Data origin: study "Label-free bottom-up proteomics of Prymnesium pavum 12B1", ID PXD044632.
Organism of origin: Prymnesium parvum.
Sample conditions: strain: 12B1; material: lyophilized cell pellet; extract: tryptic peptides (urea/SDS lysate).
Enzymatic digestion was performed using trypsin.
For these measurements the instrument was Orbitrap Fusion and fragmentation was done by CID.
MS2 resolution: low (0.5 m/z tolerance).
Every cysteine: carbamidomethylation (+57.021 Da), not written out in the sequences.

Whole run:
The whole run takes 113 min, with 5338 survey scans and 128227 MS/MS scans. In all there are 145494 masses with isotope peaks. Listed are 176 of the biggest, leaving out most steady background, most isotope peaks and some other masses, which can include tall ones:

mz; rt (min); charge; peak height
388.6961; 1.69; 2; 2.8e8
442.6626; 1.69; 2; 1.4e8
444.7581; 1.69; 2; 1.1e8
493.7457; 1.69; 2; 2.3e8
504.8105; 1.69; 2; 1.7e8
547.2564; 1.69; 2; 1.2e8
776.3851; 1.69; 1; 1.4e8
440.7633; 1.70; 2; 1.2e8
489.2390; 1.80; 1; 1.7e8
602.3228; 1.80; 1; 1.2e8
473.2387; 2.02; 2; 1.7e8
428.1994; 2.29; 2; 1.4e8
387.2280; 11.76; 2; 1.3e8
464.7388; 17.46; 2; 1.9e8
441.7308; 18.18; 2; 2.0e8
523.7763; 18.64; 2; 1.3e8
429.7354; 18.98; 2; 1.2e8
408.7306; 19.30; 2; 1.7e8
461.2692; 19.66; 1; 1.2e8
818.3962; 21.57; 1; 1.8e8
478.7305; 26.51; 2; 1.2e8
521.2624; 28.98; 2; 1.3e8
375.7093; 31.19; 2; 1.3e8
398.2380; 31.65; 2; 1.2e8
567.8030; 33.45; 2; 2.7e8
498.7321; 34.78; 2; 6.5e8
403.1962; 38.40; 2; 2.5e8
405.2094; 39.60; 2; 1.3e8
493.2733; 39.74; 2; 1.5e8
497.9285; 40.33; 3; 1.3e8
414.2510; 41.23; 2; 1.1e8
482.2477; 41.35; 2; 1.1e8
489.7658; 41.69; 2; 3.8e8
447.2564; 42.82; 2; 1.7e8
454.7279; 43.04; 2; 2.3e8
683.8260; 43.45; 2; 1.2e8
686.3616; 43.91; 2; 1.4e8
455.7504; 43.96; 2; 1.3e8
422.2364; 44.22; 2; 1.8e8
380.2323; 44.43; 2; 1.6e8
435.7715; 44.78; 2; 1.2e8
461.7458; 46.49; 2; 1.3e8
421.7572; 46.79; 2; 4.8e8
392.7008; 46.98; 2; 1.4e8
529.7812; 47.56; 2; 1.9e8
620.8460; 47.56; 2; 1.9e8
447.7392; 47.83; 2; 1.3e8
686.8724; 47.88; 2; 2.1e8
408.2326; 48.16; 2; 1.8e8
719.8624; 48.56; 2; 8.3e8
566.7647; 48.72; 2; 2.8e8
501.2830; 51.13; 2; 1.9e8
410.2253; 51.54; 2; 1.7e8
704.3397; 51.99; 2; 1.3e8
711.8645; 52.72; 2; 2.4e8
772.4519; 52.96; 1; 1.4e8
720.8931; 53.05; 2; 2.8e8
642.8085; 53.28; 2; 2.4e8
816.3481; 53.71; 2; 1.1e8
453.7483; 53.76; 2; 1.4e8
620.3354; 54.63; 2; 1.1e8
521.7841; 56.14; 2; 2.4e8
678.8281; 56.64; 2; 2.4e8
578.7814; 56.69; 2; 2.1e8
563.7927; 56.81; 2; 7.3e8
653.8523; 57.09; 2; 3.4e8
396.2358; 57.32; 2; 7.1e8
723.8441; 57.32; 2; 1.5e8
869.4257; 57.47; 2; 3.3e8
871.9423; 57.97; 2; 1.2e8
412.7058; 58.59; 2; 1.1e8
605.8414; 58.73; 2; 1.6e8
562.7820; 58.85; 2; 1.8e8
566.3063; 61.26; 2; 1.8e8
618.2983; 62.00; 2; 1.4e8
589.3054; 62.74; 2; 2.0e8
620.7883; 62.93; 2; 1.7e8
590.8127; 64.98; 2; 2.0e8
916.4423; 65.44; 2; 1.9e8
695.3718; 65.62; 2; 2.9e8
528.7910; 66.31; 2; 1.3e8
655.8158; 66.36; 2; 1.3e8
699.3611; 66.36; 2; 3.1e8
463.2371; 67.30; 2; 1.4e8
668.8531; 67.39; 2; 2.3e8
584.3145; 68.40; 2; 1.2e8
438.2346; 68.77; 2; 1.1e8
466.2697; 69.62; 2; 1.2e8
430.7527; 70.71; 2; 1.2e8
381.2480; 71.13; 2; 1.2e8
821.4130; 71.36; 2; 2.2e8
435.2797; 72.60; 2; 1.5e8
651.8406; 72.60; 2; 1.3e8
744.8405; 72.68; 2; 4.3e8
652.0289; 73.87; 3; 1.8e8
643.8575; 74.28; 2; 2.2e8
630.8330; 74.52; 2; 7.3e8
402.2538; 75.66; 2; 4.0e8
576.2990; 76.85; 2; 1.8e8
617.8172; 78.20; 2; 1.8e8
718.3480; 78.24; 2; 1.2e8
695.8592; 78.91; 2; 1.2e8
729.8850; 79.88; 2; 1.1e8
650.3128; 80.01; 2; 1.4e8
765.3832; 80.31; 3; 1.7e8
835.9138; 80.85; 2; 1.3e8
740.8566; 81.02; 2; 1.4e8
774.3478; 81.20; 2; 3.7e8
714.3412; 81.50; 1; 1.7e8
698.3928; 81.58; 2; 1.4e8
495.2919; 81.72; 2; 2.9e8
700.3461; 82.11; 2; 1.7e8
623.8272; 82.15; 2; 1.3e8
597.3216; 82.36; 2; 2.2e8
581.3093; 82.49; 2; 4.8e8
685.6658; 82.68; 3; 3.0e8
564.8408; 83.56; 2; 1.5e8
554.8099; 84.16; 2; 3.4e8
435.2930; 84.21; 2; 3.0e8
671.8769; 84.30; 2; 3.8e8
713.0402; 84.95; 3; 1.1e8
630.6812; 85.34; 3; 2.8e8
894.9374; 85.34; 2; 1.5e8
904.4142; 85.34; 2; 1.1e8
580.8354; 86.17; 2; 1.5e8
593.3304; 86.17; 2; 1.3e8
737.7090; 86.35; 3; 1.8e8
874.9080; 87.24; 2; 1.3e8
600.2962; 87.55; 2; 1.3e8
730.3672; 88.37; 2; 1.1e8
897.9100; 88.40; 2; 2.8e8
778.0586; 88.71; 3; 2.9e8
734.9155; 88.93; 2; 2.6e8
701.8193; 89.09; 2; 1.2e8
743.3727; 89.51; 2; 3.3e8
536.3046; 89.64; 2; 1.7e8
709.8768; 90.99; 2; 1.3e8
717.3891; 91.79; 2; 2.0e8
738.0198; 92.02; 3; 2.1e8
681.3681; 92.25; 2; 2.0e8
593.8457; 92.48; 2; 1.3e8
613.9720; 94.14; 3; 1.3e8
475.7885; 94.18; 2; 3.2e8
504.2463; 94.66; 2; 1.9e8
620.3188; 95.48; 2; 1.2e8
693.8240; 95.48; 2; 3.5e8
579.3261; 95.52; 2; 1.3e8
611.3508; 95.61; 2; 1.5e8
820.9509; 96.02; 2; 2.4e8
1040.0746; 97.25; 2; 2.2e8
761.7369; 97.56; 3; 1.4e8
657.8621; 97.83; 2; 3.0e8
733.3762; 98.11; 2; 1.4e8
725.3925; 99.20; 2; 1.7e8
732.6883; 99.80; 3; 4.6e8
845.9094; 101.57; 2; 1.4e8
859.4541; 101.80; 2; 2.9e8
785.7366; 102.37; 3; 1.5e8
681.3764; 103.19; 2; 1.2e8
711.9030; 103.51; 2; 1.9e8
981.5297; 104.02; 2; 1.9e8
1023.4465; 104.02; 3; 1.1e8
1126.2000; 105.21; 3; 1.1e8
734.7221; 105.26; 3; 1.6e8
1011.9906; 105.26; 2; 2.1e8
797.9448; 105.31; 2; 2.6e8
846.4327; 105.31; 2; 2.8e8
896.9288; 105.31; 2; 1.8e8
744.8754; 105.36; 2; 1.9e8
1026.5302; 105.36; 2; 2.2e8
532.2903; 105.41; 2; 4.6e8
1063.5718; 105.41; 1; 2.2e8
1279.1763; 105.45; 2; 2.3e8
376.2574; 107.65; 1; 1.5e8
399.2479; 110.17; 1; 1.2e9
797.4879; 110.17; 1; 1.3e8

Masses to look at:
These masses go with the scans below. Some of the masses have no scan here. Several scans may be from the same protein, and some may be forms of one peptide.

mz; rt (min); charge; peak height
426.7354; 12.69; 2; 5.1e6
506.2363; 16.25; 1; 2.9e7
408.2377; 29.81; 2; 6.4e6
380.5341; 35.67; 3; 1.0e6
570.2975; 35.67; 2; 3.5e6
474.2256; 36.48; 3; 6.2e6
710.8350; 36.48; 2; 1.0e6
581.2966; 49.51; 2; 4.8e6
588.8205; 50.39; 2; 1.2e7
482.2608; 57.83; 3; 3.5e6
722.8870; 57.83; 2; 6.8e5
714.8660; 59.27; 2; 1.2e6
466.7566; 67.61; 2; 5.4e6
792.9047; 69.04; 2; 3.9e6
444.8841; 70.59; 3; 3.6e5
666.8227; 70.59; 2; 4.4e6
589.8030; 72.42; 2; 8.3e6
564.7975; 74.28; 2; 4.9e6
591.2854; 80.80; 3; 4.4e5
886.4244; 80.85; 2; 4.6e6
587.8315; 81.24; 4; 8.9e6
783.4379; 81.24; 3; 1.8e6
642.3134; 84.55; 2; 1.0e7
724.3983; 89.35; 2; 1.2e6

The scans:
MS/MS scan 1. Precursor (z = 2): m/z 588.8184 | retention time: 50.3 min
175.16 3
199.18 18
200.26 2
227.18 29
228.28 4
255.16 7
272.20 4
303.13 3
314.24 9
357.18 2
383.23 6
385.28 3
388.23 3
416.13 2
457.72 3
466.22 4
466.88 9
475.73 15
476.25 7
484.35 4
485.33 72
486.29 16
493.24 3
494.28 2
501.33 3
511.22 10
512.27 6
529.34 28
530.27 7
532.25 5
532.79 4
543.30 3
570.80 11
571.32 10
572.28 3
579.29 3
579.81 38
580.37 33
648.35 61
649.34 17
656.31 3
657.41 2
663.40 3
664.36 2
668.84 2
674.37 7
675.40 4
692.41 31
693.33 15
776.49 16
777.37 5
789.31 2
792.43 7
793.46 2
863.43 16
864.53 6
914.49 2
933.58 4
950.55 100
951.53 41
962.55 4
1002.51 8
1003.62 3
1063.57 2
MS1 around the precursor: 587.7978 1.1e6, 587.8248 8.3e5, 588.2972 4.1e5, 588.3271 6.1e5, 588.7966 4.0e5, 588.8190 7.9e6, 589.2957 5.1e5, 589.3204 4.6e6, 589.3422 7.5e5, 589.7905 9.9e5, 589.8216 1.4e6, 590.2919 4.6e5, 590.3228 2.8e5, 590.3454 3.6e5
Assigned peaks: 175.16 y1; 388.23 y3; 485.33 y4; 648.35 y5; 776.49 y6; 863.43 y7; 950.55 y8; 475.73 y8++; 1063.57 y9; 227.18 b2; 314.24 b3; 529.34 b5; 692.41 b6; 789.31 b7; 1002.51 b9; 466.88 y8-H2O++; 383.23 b4-H2O; 511.22 b5-H2O; 674.37 b6-H2O; 199.18 a2; 501.33 a5; 579.81 precursor-H2O++; 486.29 y4 M+1; 530.27 b5 M+1; 649.34 y5 M+1; 693.33 b6 M+1; 777.37 y6 M+1; 864.53 y7 M+1; 951.53 y8 M+1; 1003.62 b9 M+1
Suggested sequence: ILSSQYPNVR
Confidence in the match: 0.99

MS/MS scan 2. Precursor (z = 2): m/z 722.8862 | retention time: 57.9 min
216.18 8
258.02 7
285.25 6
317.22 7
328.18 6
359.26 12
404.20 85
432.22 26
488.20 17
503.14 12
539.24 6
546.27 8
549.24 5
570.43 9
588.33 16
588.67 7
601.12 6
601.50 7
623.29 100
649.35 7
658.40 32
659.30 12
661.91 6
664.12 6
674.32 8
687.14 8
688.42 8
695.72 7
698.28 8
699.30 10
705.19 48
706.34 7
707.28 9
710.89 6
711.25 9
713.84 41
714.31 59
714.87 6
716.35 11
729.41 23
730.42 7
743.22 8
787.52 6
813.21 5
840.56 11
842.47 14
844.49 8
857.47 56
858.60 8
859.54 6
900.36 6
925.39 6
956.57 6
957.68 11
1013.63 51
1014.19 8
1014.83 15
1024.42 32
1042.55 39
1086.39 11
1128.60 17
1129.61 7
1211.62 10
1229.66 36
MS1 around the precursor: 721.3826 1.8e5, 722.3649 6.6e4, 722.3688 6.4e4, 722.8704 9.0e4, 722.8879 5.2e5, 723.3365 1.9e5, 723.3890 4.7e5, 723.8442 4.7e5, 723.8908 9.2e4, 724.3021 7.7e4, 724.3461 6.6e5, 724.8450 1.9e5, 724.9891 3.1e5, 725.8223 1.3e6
Assigned peaks: 359.26 y3; 488.20 y4; 601.50 y5; 658.40 y6; 729.41 y7; 857.47 y8; 956.57 y9; 1013.63 y10; 1128.60 y11; 1229.66 y12; 216.18 b2; 317.22 b3; 432.22 b4; 588.33 b6; 716.35 b7; 787.52 b8; 844.49 b9; 840.56 y8-NH3; 1211.62 y12-H2O; 698.28 b7-H2O; 699.30 b7-NH3; 404.20 a4; 688.42 a7; 570.43 b6-H2O or b12-H2O++; 714.31 precursor-H2O++; 659.30 y6 M+1; 730.42 y7 M+1; 858.60 y8 M+1
Suggested sequence: SKTDGVQAGIEALR
Confidence in the match: 0.99

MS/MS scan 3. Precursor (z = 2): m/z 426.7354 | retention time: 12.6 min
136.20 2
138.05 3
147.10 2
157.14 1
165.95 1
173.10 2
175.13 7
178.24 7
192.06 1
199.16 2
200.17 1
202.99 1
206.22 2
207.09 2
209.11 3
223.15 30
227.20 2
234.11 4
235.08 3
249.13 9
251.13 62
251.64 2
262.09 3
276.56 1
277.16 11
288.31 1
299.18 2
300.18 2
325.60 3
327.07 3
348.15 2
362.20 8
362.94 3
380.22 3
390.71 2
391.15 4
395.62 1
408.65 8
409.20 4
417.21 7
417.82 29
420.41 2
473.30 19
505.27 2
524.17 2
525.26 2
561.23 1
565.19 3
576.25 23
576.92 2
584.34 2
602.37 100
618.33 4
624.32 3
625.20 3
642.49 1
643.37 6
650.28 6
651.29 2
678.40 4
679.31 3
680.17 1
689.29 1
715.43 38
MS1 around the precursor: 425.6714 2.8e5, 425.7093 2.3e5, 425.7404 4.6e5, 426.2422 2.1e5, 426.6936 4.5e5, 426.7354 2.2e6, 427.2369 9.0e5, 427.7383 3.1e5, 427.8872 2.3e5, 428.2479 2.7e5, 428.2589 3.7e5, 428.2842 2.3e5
Assigned peaks: 175.13 y1; 473.30 y4; 602.37 y5; 715.43 y6; 251.13 b2; 380.22 b3; 678.40 b6; 584.34 y5-H2O; 362.20 b3-H2O; 223.15 a2; 409.20 a4; 417.82 precursor-H2O++
Suggested sequence: HLEGQLR
Confidence in the match: 0.70

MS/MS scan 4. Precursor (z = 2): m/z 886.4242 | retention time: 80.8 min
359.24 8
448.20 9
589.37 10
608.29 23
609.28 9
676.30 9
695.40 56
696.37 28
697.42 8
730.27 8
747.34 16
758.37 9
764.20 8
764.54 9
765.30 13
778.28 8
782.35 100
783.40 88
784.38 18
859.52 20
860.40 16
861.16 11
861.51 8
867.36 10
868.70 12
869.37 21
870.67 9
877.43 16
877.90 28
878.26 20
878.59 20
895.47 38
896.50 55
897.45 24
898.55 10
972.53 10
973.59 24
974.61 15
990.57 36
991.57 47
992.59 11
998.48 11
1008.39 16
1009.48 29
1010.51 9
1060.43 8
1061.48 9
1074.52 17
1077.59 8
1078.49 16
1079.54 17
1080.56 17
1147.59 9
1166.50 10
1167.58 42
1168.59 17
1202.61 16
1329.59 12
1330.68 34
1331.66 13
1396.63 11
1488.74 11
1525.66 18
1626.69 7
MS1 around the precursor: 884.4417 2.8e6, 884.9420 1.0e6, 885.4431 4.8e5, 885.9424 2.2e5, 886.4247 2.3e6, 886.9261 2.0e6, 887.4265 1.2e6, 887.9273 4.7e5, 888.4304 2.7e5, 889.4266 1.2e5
Assigned peaks: 448.20 y4; 608.29 y5; 695.40 y6; 782.35 y7; 895.47 y8; 1079.54 y10; 1166.50 y11; 1329.59 y12; 764.54 b8; 990.57 b10; 1077.59 b11; 359.24 y3-H2O; 765.30 y7-NH3; 589.37 b6-NH3; 676.30 b7-NH3; 747.34 b8-NH3; 859.52 b9-H2O; 972.53 b10-H2O; 973.59 b10-NH3; 1147.59 b12-NH3; 609.28 y5 M+1; 696.37 y6 M+1; 974.61 b10-NH3 M+1
Suggested sequence: VNASAYSALISSCAETK
Confidence in the match: 0.99

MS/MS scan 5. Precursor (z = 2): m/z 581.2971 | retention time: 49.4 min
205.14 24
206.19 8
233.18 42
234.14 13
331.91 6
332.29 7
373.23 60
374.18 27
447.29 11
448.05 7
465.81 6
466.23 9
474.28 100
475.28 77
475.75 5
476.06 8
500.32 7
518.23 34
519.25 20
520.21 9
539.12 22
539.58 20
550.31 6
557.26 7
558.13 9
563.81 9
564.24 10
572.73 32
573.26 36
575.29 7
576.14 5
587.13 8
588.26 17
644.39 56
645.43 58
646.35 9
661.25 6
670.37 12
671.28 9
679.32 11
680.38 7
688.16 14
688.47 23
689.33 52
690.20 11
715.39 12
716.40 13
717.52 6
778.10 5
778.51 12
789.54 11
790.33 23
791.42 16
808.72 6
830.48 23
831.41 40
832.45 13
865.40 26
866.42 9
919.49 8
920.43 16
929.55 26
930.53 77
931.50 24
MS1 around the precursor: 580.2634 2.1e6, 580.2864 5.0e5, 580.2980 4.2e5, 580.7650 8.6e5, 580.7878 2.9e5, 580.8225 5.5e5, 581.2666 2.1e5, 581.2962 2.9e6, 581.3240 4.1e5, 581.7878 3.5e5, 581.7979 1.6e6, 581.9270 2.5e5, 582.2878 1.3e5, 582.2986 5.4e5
Assigned peaks: 373.23 y3; 474.28 y4; 644.39 y6; 715.39 y7; 830.48 y8; 929.55 y9; 233.18 b2; 332.29 b3; 447.29 b4; 518.23 b5; 575.29 b6; 688.47 b7; 789.54 b8; 500.32 b5-H2O; 557.26 b6-H2O; 670.37 b7-H2O; 205.14 a2; 572.73 precursor-H2O++
Suggested sequence: TMVDAGITPTR
Confidence in the match: 0.99

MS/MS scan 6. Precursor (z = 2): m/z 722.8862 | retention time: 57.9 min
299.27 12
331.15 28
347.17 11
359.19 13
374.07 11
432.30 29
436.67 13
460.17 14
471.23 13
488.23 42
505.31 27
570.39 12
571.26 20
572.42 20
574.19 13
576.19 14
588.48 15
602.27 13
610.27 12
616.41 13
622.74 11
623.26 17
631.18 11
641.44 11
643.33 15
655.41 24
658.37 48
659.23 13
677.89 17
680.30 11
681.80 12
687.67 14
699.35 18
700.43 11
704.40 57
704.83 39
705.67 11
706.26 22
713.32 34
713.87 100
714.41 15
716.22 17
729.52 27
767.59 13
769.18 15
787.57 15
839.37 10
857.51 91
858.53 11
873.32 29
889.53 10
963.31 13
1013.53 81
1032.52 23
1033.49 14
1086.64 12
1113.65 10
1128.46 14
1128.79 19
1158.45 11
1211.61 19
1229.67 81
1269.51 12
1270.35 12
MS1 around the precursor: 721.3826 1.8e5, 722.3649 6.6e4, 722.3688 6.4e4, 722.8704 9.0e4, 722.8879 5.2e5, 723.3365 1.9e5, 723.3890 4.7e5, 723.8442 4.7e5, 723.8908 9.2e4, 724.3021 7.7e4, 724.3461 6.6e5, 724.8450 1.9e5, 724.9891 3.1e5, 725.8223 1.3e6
Same precursor as scan 2 and at about the same time. Shared peaks include scan 2's y3, y4, y6, y7, y8, y10, y11 and y12.
Assigned peaks: 359.19 y3; 488.23 y4; 658.37 y6; 729.52 y7; 857.51 y8; 1013.53 y10; 1128.79 y11; 1229.67 y12; 432.30 b4; 588.48 b6; 716.22 b7; 787.57 b8; 1086.64 b11; 641.44 y6-NH3; 1211.61 y12-H2O; 299.27 b3-H2O; 570.39 b6-H2O; 571.26 b6-NH3; 699.35 b7-NH3; 471.23 b5-H2O or y4-NH3; 713.87 precursor-H2O++; 659.23 y6 M+1; 858.53 y8 M+1
Suggested sequence: SKTDGVQAGIEALR
Confidence in the match: 0.99

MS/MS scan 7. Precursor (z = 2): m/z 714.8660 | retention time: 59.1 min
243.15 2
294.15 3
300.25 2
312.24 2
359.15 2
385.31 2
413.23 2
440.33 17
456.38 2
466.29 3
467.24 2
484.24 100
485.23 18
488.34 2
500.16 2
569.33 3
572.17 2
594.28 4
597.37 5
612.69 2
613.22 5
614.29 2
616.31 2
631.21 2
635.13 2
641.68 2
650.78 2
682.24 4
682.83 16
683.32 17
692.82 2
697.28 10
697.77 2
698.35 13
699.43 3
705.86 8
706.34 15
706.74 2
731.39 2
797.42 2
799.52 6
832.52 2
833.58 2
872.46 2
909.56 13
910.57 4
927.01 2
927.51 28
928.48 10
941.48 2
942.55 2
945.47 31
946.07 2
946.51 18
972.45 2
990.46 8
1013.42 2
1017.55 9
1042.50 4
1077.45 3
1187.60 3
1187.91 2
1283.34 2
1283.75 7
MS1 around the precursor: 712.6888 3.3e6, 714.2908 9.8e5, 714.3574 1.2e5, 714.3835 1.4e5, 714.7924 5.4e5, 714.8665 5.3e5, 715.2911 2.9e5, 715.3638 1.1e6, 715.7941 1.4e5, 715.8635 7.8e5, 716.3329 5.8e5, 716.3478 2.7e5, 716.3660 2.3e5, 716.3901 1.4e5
Assigned peaks: 484.24 y4; 597.37 y5; 698.35 y6; 941.48 y9; 731.39 b8; 945.47 b10; 466.29 y4-H2O; 927.51 b10-H2O; 705.86 precursor-H2O++; 485.23 y4 M+1; 699.43 y6 M+1; 928.48 b10-H2O M+1
Suggested sequence: TADVTGSVTLPPDR
Confidence in the match: 0.90

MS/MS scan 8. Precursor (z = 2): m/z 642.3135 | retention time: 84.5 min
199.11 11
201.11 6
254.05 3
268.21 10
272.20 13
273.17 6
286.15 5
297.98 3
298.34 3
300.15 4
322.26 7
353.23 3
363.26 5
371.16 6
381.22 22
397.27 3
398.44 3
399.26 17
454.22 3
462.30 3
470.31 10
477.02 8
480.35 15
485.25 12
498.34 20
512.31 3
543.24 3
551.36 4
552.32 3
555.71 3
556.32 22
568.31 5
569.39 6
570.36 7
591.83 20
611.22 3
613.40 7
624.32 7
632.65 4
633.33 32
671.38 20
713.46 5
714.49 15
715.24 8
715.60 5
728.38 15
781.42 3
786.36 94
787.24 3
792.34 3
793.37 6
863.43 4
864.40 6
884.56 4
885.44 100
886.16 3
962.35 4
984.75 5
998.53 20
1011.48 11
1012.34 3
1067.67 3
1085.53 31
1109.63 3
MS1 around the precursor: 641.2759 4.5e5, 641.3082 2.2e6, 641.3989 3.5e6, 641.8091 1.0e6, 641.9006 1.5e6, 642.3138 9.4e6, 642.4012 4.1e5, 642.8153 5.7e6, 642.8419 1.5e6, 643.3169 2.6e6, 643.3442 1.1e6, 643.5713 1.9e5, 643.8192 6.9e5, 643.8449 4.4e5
Assigned peaks: 322.26 y2; 485.25 y3; 556.32 y4; 671.38 y5; 786.36 y6; 885.44 y7; 998.53 y8; 1085.53 y9; 591.83 y10++; 199.11 b2; 286.15 b3; 399.26 b4; 498.34 b5; 613.40 b6; 728.38 b7; 962.35 b9; 1109.63 b10; 268.21 b3-H2O; 381.22 b4-H2O; 480.35 b5-H2O; 781.42 b8-H2O; 371.16 a4; 470.31 a5; 633.33 precursor-H2O++; 787.24 y6 M+1
Suggested sequence: TPSLVDDAYFR
Confidence in the match: 0.99

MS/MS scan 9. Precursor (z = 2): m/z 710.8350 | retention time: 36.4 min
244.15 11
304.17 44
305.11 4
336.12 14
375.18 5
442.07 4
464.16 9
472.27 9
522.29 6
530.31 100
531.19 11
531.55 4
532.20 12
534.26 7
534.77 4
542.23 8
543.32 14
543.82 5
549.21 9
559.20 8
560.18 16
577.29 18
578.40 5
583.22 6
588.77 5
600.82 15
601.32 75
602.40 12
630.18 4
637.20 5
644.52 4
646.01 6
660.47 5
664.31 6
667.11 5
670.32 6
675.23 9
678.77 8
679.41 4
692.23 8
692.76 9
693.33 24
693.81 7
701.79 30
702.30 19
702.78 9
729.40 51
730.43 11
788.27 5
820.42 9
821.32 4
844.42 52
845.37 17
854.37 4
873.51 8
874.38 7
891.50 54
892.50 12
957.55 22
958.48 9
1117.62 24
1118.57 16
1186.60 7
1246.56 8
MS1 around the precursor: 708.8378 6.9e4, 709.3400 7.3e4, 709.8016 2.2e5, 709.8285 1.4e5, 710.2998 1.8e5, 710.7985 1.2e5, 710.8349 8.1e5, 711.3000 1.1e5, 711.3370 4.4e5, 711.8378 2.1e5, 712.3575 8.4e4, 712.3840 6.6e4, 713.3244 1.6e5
Assigned peaks: 304.17 y2; 530.31 y4; 601.32 y5; 729.40 y6; 844.42 y7; 957.55 y8; 543.32 y9++; 600.82 y10++; 336.12 b3; 464.16 b4; 577.29 b5; 692.23 b6; 820.42 b7; 891.50 b8; 1117.62 b10; 1246.56 b11; 583.22 y5-H2O; 534.26 y9-H2O++; 559.20 b5-H2O; 560.18 b5-NH3; 675.23 b6-NH3; 873.51 b8-H2O; 549.21 a5; 664.31 a6; 701.79 precursor-H2O++; 531.19 y4 M+1; 578.40 b5 M+1; 602.40 y5 M+1; 730.43 y6 M+1; 821.32 b7 M+1; 845.37 y7 M+1; 892.50 b8 M+1; 958.48 y8 M+1; 1118.57 b10 M+1
Suggested sequence: GYDQIDKAPEER
Confidence in the match: 0.99

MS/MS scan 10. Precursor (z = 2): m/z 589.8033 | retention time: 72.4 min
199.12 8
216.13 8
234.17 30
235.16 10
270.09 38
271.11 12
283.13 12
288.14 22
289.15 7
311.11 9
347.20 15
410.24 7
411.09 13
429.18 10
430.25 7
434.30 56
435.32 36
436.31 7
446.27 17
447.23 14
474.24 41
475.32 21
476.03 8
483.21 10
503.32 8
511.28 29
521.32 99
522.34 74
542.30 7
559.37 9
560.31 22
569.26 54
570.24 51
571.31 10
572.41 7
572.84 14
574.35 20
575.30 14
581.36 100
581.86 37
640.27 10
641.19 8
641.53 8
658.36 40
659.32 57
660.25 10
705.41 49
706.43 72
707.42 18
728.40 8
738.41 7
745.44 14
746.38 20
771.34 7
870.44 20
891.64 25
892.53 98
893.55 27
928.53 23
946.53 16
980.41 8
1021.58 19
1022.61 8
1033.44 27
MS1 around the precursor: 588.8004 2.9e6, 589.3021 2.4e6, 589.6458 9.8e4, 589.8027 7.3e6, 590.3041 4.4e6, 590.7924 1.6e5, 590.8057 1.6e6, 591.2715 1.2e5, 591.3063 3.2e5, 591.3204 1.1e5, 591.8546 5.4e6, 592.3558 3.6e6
Assigned peaks: 234.17 y2; 347.20 y3; 434.30 y4; 521.32 y5; 705.41 y7; 891.64 y8; 288.14 b3; 474.24 b4; 658.36 b6; 745.44 b7; 216.13 y2-H2O; 503.32 y5-H2O; 574.35 y6-H2O; 270.09 b3-H2O; 569.26 b5-H2O; 640.27 b6-H2O; 728.40 b7-NH3; 446.27 a4 or y8++
Suggested sequence: ASEWLASSLSK
Confidence in the match: 0.99

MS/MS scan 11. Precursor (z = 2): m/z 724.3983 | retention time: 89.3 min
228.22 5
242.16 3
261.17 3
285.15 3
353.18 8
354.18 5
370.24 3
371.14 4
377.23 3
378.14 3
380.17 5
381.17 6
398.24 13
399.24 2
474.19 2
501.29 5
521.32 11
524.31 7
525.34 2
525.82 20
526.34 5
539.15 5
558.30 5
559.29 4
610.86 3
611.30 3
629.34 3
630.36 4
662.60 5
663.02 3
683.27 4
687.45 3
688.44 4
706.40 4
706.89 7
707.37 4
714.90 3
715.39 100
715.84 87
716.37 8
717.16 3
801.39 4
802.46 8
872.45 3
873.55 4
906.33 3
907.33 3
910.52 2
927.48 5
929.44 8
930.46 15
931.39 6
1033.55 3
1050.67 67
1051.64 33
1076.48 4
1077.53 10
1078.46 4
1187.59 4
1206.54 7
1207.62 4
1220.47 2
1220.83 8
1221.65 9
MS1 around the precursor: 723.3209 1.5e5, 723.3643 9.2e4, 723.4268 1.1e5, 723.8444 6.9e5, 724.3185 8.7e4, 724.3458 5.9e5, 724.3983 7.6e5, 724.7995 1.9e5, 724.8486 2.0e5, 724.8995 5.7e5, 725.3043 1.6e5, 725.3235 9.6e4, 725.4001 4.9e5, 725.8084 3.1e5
Assigned peaks: 261.17 y2; 521.32 y4; 1050.67 y9; 525.82 y9++; 1220.83 y11; 228.22 b2; 285.15 b3; 398.24 b4; 927.48 b9; 1187.59 b11; 1033.55 y9-NH3; 380.17 b4-H2O; 381.17 b4-NH3; 910.52 b9-NH3; 370.24 a4; 715.39 precursor-H2O++; 399.24 b4 M+1; 1051.64 y9 M+1
Suggested sequence: QVGLPSM[Oxidation]VVFLNK
Confidence in the match: 0.90

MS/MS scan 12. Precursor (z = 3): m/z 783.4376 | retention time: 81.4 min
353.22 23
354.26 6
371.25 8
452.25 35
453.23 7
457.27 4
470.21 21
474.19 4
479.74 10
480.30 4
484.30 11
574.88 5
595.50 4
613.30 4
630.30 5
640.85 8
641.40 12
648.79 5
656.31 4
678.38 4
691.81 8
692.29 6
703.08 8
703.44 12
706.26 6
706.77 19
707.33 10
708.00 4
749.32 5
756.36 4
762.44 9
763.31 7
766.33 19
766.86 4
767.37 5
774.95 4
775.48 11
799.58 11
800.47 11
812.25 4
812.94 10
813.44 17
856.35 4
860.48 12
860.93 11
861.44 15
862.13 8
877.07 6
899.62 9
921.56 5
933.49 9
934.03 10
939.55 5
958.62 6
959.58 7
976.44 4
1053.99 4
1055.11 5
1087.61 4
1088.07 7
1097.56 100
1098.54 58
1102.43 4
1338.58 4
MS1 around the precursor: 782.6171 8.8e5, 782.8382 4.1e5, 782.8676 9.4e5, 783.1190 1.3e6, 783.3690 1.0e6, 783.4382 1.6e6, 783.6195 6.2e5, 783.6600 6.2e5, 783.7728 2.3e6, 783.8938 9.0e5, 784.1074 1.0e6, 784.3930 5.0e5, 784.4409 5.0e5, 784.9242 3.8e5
Assigned peaks: 799.58 y7; 452.25 y12+++; 933.49 y17++; 371.25 b4; 484.30 b5; 775.48 b15++; 860.48 b17++; 353.22 b4-H2O; 861.44 b9-H2O; 354.26 b4-H2O M+1
Suggested sequence: IEAGIIKPGDEVDIVGIRPTQK
Confidence in the match: 0.90

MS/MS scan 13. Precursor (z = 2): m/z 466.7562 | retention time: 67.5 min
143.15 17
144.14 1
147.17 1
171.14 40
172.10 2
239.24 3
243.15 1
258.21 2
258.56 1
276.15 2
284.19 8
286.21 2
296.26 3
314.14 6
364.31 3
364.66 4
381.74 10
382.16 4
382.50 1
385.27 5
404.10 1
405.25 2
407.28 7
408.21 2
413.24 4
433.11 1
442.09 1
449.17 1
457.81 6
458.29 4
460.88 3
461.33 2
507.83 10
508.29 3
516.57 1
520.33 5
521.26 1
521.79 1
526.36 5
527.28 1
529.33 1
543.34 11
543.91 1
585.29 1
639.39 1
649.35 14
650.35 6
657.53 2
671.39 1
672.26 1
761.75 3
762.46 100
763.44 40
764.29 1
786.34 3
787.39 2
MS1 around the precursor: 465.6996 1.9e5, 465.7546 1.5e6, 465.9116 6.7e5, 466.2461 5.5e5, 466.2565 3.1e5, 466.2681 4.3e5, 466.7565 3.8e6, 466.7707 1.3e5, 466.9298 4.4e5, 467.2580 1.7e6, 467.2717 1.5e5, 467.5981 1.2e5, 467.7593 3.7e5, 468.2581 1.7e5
Assigned peaks: 276.15 y2; 407.28 y3; 520.33 y4; 649.35 y5; 762.46 y6; 381.74 y6++; 171.14 b2; 284.19 b3; 413.24 b4; 526.36 b5; 657.53 b6; 786.34 b7; 258.21 y2-H2O; 508.29 b5-H2O; 143.15 a2; 385.27 a4; 457.81 precursor-H2O++; 408.21 y3 M+1; 521.26 y4 M+1; 527.28 b5 M+1; 650.35 y5 M+1; 763.44 y6 M+1; 787.39 b7 M+1
Suggested sequence: AVLELMEK
Confidence in the match: 0.99

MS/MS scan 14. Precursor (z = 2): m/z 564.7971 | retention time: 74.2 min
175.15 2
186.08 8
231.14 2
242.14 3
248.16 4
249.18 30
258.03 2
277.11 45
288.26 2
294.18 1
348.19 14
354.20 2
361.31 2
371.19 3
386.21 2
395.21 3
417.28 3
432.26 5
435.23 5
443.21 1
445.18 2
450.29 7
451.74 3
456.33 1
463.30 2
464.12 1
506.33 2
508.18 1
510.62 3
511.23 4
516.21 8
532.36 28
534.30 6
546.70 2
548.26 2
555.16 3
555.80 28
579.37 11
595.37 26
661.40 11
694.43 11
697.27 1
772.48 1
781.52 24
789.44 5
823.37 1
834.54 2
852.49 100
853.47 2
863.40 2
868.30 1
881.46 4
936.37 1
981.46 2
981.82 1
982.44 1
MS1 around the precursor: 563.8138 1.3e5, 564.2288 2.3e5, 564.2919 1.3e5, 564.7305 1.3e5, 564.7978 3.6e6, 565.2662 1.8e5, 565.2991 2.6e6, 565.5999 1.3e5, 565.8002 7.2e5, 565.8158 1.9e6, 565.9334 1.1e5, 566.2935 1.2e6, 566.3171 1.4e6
Assigned peaks: 248.16 y2; 361.31 y3; 432.26 y4; 595.37 y5; 694.43 y6; 781.52 y7; 852.49 y8; 981.46 y9; 277.11 b2; 348.19 b3; 435.23 b4; 534.30 b5; 881.46 b8; 417.28 b4-H2O; 516.21 b5-H2O; 249.18 a2; 555.80 precursor-H2O++
Suggested sequence: FEASVYALTK
Confidence in the match: 0.99

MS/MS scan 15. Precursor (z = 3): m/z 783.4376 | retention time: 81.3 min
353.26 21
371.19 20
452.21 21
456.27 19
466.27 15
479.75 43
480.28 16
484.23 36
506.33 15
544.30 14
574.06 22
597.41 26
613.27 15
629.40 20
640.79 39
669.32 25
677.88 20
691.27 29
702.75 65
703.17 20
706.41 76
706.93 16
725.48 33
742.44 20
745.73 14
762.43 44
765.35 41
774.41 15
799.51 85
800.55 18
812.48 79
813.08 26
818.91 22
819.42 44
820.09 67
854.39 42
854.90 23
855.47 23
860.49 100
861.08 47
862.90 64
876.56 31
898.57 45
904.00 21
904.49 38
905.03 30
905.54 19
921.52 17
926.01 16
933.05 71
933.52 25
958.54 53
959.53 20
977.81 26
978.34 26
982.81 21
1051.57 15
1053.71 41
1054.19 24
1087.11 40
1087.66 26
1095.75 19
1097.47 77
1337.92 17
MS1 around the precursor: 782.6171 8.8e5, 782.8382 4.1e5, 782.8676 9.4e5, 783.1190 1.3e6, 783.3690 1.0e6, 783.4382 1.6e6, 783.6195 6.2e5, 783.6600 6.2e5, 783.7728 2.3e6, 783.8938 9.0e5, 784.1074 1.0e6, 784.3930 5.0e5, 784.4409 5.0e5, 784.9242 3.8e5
The same precursor as scan 12 and at about the same time. Recurring here: scan 12's b4, b5, b17++, y7 and y17++.
Assigned peaks: 629.40 y5; 742.44 y6; 799.51 y7; 898.57 y8; 506.33 y9++; 613.27 y11++; 677.88 y12++; 812.48 y15++; 876.56 y16++; 933.05 y17++; 1053.71 y20++; 371.19 b4; 484.23 b5; 597.41 b6; 725.48 b7; 860.49 b17++; 353.26 b4-H2O; 466.27 b5-H2O; 456.27 y4-NH3 or a5; 800.55 y7 M+1
Suggested sequence: IEAGIIKPGDEVDIVGIRPTQK
Confidence in the match: 0.99

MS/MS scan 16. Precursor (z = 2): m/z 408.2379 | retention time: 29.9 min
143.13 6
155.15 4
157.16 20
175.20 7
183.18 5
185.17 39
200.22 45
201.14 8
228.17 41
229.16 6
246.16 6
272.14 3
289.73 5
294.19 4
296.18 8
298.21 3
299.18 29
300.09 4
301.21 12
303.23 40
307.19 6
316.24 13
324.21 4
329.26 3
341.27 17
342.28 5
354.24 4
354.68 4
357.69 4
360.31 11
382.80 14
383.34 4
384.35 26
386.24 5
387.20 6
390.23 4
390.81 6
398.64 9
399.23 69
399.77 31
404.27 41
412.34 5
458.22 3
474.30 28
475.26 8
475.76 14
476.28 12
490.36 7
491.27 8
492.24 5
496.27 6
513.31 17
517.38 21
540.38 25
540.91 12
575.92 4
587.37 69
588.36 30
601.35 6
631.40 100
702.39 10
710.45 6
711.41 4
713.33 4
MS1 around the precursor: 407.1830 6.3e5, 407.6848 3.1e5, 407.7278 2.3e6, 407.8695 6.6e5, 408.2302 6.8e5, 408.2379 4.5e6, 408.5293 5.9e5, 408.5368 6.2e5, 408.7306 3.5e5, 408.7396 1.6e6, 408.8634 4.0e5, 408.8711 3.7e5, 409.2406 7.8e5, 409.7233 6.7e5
Assigned peaks: 175.20 y1; 246.16 y2; 303.23 y3; 404.27 y4; 517.38 y5; 631.40 y6; 316.24 y6++; 702.39 y7; 185.17 b2; 299.18 b3; 412.34 b4; 513.31 b5; 228.17 y2-H2O; 386.24 y4-H2O; 387.20 y4-NH3; 496.27 b5-NH3; 384.35 a4; 157.16 a2 or y1-H2O; 399.23 precursor-H2O++
Suggested sequence: LANLTGAR
Confidence in the match: 0.99

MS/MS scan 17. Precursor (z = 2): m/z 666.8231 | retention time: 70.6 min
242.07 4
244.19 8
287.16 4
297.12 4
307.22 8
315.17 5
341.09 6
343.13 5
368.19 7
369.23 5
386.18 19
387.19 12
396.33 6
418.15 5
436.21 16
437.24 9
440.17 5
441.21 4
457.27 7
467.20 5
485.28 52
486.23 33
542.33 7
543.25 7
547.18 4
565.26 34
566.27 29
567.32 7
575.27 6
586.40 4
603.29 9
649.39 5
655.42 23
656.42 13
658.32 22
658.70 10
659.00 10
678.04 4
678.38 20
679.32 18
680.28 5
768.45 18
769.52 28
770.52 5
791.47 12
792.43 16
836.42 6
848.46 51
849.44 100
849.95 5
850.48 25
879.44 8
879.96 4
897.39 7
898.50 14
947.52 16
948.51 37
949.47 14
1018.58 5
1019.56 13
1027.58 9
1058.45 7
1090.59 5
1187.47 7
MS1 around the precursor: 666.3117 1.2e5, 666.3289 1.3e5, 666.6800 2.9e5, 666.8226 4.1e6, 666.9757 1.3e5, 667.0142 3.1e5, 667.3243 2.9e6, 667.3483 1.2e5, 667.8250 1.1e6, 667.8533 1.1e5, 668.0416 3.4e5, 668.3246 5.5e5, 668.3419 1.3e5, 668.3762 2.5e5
Assigned peaks: 307.22 y2; 436.21 y3; 565.26 y4; 678.38 y5; 791.47 y6; 396.33 y6++; 848.46 y7; 947.52 y8; 1018.58 y9; 603.29 y11++; 244.19 b3; 315.17 b4; 386.18 b5; 485.28 b6; 542.33 b7; 655.42 b8; 768.45 b9; 897.39 b10; 418.15 y3-H2O; 547.18 y4-H2O; 297.12 b4-H2O; 368.19 b5-H2O; 467.20 b6-H2O; 879.44 b10-H2O; 287.16 a4; 457.27 a6; 658.70 precursor-NH3++; 656.42 b8 M+1
Suggested sequence: AGDAAVGLLEECK
Confidence in the match: 0.99

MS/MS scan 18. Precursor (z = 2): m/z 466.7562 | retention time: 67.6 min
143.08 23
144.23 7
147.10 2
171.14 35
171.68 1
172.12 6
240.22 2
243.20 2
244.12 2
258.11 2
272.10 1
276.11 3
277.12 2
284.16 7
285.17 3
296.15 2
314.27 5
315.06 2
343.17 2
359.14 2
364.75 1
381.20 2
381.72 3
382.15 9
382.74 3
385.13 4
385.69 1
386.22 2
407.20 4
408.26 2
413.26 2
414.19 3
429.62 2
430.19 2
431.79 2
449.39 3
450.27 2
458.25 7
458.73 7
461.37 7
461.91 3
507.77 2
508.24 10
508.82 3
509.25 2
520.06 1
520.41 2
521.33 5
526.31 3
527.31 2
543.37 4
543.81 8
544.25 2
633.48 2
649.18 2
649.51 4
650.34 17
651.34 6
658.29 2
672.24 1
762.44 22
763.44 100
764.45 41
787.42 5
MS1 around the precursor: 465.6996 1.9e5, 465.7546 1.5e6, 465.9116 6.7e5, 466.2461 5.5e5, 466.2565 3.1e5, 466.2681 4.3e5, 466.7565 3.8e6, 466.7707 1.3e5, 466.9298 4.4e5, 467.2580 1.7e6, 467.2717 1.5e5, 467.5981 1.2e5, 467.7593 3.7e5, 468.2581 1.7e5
The same precursor as scan 13 and at about the same time. Recurring here: that scan's b3, b4, b5, y2, y3, y4, y6 and y6++.
Assigned peaks: 147.10 y1; 276.11 y2; 407.20 y3; 520.41 y4; 762.44 y6; 382.15 y6++; 171.14 b2; 284.16 b3; 413.26 b4; 526.31 b5; 508.24 b5-H2O; 143.08 a2
Suggested sequence: AVLELMEK
Confidence in the match: 0.99

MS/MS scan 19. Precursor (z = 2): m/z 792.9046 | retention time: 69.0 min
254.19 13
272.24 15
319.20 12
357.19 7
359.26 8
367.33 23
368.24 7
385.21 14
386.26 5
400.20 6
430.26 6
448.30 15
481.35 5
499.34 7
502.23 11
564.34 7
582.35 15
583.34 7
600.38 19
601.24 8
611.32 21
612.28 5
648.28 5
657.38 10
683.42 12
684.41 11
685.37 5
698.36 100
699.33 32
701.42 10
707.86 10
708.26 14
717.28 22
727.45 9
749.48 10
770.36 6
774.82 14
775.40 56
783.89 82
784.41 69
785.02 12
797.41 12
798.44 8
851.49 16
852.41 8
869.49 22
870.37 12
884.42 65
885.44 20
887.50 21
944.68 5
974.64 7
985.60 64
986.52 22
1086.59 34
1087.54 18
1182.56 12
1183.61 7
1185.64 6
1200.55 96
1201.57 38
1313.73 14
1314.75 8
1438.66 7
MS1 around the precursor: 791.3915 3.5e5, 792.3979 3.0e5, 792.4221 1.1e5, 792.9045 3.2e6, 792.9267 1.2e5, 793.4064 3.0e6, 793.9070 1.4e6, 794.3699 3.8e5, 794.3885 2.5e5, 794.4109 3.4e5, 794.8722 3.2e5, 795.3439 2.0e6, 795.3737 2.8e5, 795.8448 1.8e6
Assigned peaks: 319.20 y3; 448.30 y4; 611.32 y5; 698.36 y6; 797.41 y7; 884.42 y8; 985.60 y9; 1086.59 y10; 1200.55 y11; 1313.73 y12; 657.38 y12++; 707.86 y13++; 272.24 b3; 385.21 b4; 499.34 b5; 600.38 b6; 701.42 b7; 887.50 b9; 974.64 b10; 1438.66 b14; 430.26 y4-H2O; 1182.56 y11-H2O; 648.28 y12-H2O++; 254.19 b3-H2O; 367.33 b4-H2O; 481.35 b5-H2O; 582.35 b6-H2O; 683.42 b7-H2O; 770.36 b8-H2O; 869.49 b9-H2O; 357.19 a4; 783.89 precursor-H2O++; 386.26 b4 M+1; 601.24 b6 M+1; 612.28 y5 M+1; 699.33 y6 M+1; 798.44 y7 M+1; 870.37 b9-H2O M+1; 885.44 y8 M+1; 986.52 y9 M+1; 1087.54 y10 M+1; 1201.57 y11 M+1; 1314.75 y12 M+1
Suggested sequence: GITINTTSVSYETAK
Confidence in the match: 0.99

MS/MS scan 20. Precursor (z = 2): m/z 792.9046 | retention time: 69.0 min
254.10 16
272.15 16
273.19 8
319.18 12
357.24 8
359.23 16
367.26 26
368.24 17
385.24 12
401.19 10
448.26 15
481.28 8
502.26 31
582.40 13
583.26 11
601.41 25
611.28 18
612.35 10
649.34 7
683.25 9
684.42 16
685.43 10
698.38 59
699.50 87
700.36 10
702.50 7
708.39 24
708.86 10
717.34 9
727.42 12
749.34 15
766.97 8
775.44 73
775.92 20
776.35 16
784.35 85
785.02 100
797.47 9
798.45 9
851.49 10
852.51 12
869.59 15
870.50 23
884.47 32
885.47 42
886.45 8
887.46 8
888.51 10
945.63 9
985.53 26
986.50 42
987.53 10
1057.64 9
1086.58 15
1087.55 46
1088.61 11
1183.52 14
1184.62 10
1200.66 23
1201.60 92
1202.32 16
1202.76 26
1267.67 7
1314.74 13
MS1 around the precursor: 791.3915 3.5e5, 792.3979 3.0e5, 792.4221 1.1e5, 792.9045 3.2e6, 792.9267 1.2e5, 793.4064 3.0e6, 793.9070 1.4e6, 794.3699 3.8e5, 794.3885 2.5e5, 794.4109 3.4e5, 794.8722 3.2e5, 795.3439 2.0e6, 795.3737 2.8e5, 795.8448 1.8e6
Same precursor as scan 19 and at about the same time. Recurring here: that scan's y4, y5, y6, y7, y8, y9, y10 and y11.
Assigned peaks: 319.18 y3; 448.26 y4; 611.28 y5; 698.38 y6; 797.47 y7; 884.47 y8; 985.53 y9; 1086.58 y10; 1200.66 y11; 272.15 b3; 385.24 b4; 887.46 b9; 254.10 b3-H2O; 367.26 b4-H2O; 481.28 b5-H2O; 582.40 b6-H2O; 684.42 b7-NH3; 869.59 b9-H2O; 870.50 b9-NH3; 357.24 a4; 784.35 precursor-H2O++
Suggested sequence: GITINTTSVSYETAK
Confidence in the match: 0.99

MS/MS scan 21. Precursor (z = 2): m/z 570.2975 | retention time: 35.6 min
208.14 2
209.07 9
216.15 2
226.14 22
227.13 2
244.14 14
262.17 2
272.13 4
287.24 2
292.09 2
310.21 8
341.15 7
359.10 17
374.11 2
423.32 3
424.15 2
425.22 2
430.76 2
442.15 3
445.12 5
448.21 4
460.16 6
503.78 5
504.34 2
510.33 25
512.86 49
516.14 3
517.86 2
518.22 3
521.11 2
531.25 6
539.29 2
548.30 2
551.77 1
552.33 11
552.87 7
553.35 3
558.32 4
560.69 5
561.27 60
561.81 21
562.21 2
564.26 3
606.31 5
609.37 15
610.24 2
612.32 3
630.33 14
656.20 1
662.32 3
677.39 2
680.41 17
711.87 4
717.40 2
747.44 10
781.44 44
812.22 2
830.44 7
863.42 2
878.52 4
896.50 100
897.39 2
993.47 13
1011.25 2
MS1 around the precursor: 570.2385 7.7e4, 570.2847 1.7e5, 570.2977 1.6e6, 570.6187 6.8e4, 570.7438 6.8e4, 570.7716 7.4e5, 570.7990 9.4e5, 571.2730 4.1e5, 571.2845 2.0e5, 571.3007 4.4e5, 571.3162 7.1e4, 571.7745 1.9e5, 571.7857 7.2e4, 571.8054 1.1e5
Assigned peaks: 310.21 y2; 423.32 y3; 510.33 y4; 609.37 y5; 680.41 y6; 781.44 y7; 896.50 y8; 512.86 y9++; 244.14 b2; 359.10 b3; 460.16 b4; 531.25 b5; 630.33 b6; 717.40 b7; 830.44 b8; 993.47 b9; 662.32 y6-H2O; 878.52 y8-H2O; 226.14 b2-H2O; 341.15 b3-H2O; 442.15 b4-H2O; 612.32 b6-H2O; 216.15 a2; 561.27 precursor-H2O++; 610.24 y5 M+1; 897.39 y8 M+1
Suggested sequence: DKDTAVSLYK
Confidence in the match: 0.99

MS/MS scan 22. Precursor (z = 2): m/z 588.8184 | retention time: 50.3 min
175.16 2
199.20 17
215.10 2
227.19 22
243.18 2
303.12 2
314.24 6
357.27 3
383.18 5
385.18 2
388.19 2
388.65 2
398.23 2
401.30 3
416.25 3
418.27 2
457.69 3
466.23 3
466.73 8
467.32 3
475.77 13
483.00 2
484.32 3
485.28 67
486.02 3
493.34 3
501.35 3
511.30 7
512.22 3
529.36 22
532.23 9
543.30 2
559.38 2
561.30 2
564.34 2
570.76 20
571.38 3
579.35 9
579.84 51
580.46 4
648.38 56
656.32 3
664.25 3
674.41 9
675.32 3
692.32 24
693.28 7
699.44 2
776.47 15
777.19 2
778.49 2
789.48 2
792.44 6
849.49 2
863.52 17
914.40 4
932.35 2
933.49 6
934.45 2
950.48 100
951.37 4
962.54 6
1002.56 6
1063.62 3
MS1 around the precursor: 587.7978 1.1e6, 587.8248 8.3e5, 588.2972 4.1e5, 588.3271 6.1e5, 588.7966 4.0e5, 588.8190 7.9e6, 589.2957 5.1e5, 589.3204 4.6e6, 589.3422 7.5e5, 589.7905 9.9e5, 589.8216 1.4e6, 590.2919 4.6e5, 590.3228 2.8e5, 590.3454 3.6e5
Same precursor as scan 1 and at about the same time. Shared peaks include scan 1's y3, y4, y5, y6, y7, y8, y8++ and y9.
Assigned peaks: 175.16 y1; 388.19 y3; 485.28 y4; 648.38 y5; 776.47 y6; 863.52 y7; 950.48 y8; 475.77 y8++; 1063.62 y9; 532.23 y9++; 227.19 b2; 314.24 b3; 401.30 b4; 529.36 b5; 692.32 b6; 789.48 b7; 1002.56 b9; 933.49 y8-NH3; 383.18 b4-H2O; 511.30 b5-H2O; 674.41 b6-H2O; 199.20 a2; 501.35 a5; 579.84 precursor-H2O++; 693.28 b6 M+1; 934.45 y8-NH3 M+1; 951.37 y8 M+1
Suggested sequence: ILSSQYPNVR
Confidence in the match: 0.99

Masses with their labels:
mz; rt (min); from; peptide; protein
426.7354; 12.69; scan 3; HLEGQLR (uncertain); PROP1-like PPR domain-containing protein (A0AB34I7K7), if the peptide is right
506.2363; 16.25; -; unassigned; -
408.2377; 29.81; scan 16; LANLTGAR; PROP1-like PPR domain-containing protein (A0AB34I7K7)
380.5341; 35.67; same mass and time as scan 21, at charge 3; DKDTAVSLYK; PROP1-like PPR domain-containing protein (A0AB34I7K7)
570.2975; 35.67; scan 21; DKDTAVSLYK; PROP1-like PPR domain-containing protein (A0AB34I7K7)
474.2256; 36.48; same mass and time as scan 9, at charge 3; GYDQIDKAPEER; Elongation factor Tu (A0AB34K1T4)
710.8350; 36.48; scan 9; GYDQIDKAPEER; Elongation factor Tu (A0AB34K1T4)
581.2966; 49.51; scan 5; TMVDAGITPTR; PROP1-like PPR domain-containing protein (A0AB34I7K7)
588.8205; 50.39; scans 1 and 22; ILSSQYPNVR; PROP1-like PPR domain-containing protein (A0AB34I7K7)
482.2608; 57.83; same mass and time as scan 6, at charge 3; SKTDGVQAGIEALR; PROP1-like PPR domain-containing protein (A0AB34I7K7)
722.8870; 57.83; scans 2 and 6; SKTDGVQAGIEALR; PROP1-like PPR domain-containing protein (A0AB34I7K7)
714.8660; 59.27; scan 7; TADVTGSVTLPPDR; Elongation factor Tu (A0AB34K1T4)
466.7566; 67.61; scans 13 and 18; AVLELMEK; Elongation factor Tu (A0AB34K1T4)
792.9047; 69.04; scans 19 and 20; GITINTTSVSYETAK; Elongation factor Tu (A0AB34K1T4)
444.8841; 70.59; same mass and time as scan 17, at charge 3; AGDAAVGLLEECK; PROP1-like PPR domain-containing protein (A0AB34I7K7)
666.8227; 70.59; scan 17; AGDAAVGLLEECK; PROP1-like PPR domain-containing protein (A0AB34I7K7)
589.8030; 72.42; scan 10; ASEWLASSLSK; PROP1-like PPR domain-containing protein (A0AB34I7K7)
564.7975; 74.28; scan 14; FEASVYALTK; Elongation factor Tu (A0AB34K1T4)
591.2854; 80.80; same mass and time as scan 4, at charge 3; VNASAYSALISSCAETK; PROP1-like PPR domain-containing protein (A0AB34I7K7)
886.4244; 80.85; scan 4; VNASAYSALISSCAETK; PROP1-like PPR domain-containing protein (A0AB34I7K7)
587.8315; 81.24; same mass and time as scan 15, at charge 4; IEAGIIKPGDEVDIVGIRPTQK; Elongation factor Tu (A0AB34K1T4)
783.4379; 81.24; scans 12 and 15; IEAGIIKPGDEVDIVGIRPTQK; Elongation factor Tu (A0AB34K1T4)
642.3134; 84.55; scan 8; TPSLVDDAYFR; PROP1-like PPR domain-containing protein (A0AB34I7K7)
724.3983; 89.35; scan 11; QVGLPSM[Oxidation]VVFLNK; Elongation factor Tu (A0AB34K1T4)

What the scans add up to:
- Scans 1, 2, 4, 5, 6, 8, 10, 16, 17, 21 and 22: 9 peptides of PROP1-like PPR domain-containing protein (AB1Y20_016988, A0AB34I7K7). These scans cover residues 167-228, 376-383, 424-445 and 543-555 of its 612 residues. Scan 3 may belong here too.
- Scans 7, 9, 11, 12, 13, 14, 15, 18, 19 and 20: 7 peptides of Elongation factor Tu (AB1Y20_009925, A0AB34K1T4). These scans cover residues 100-111, 114-128, 179-191, 244-251, 288-309, 361-370 and 391-404 of its 449 residues.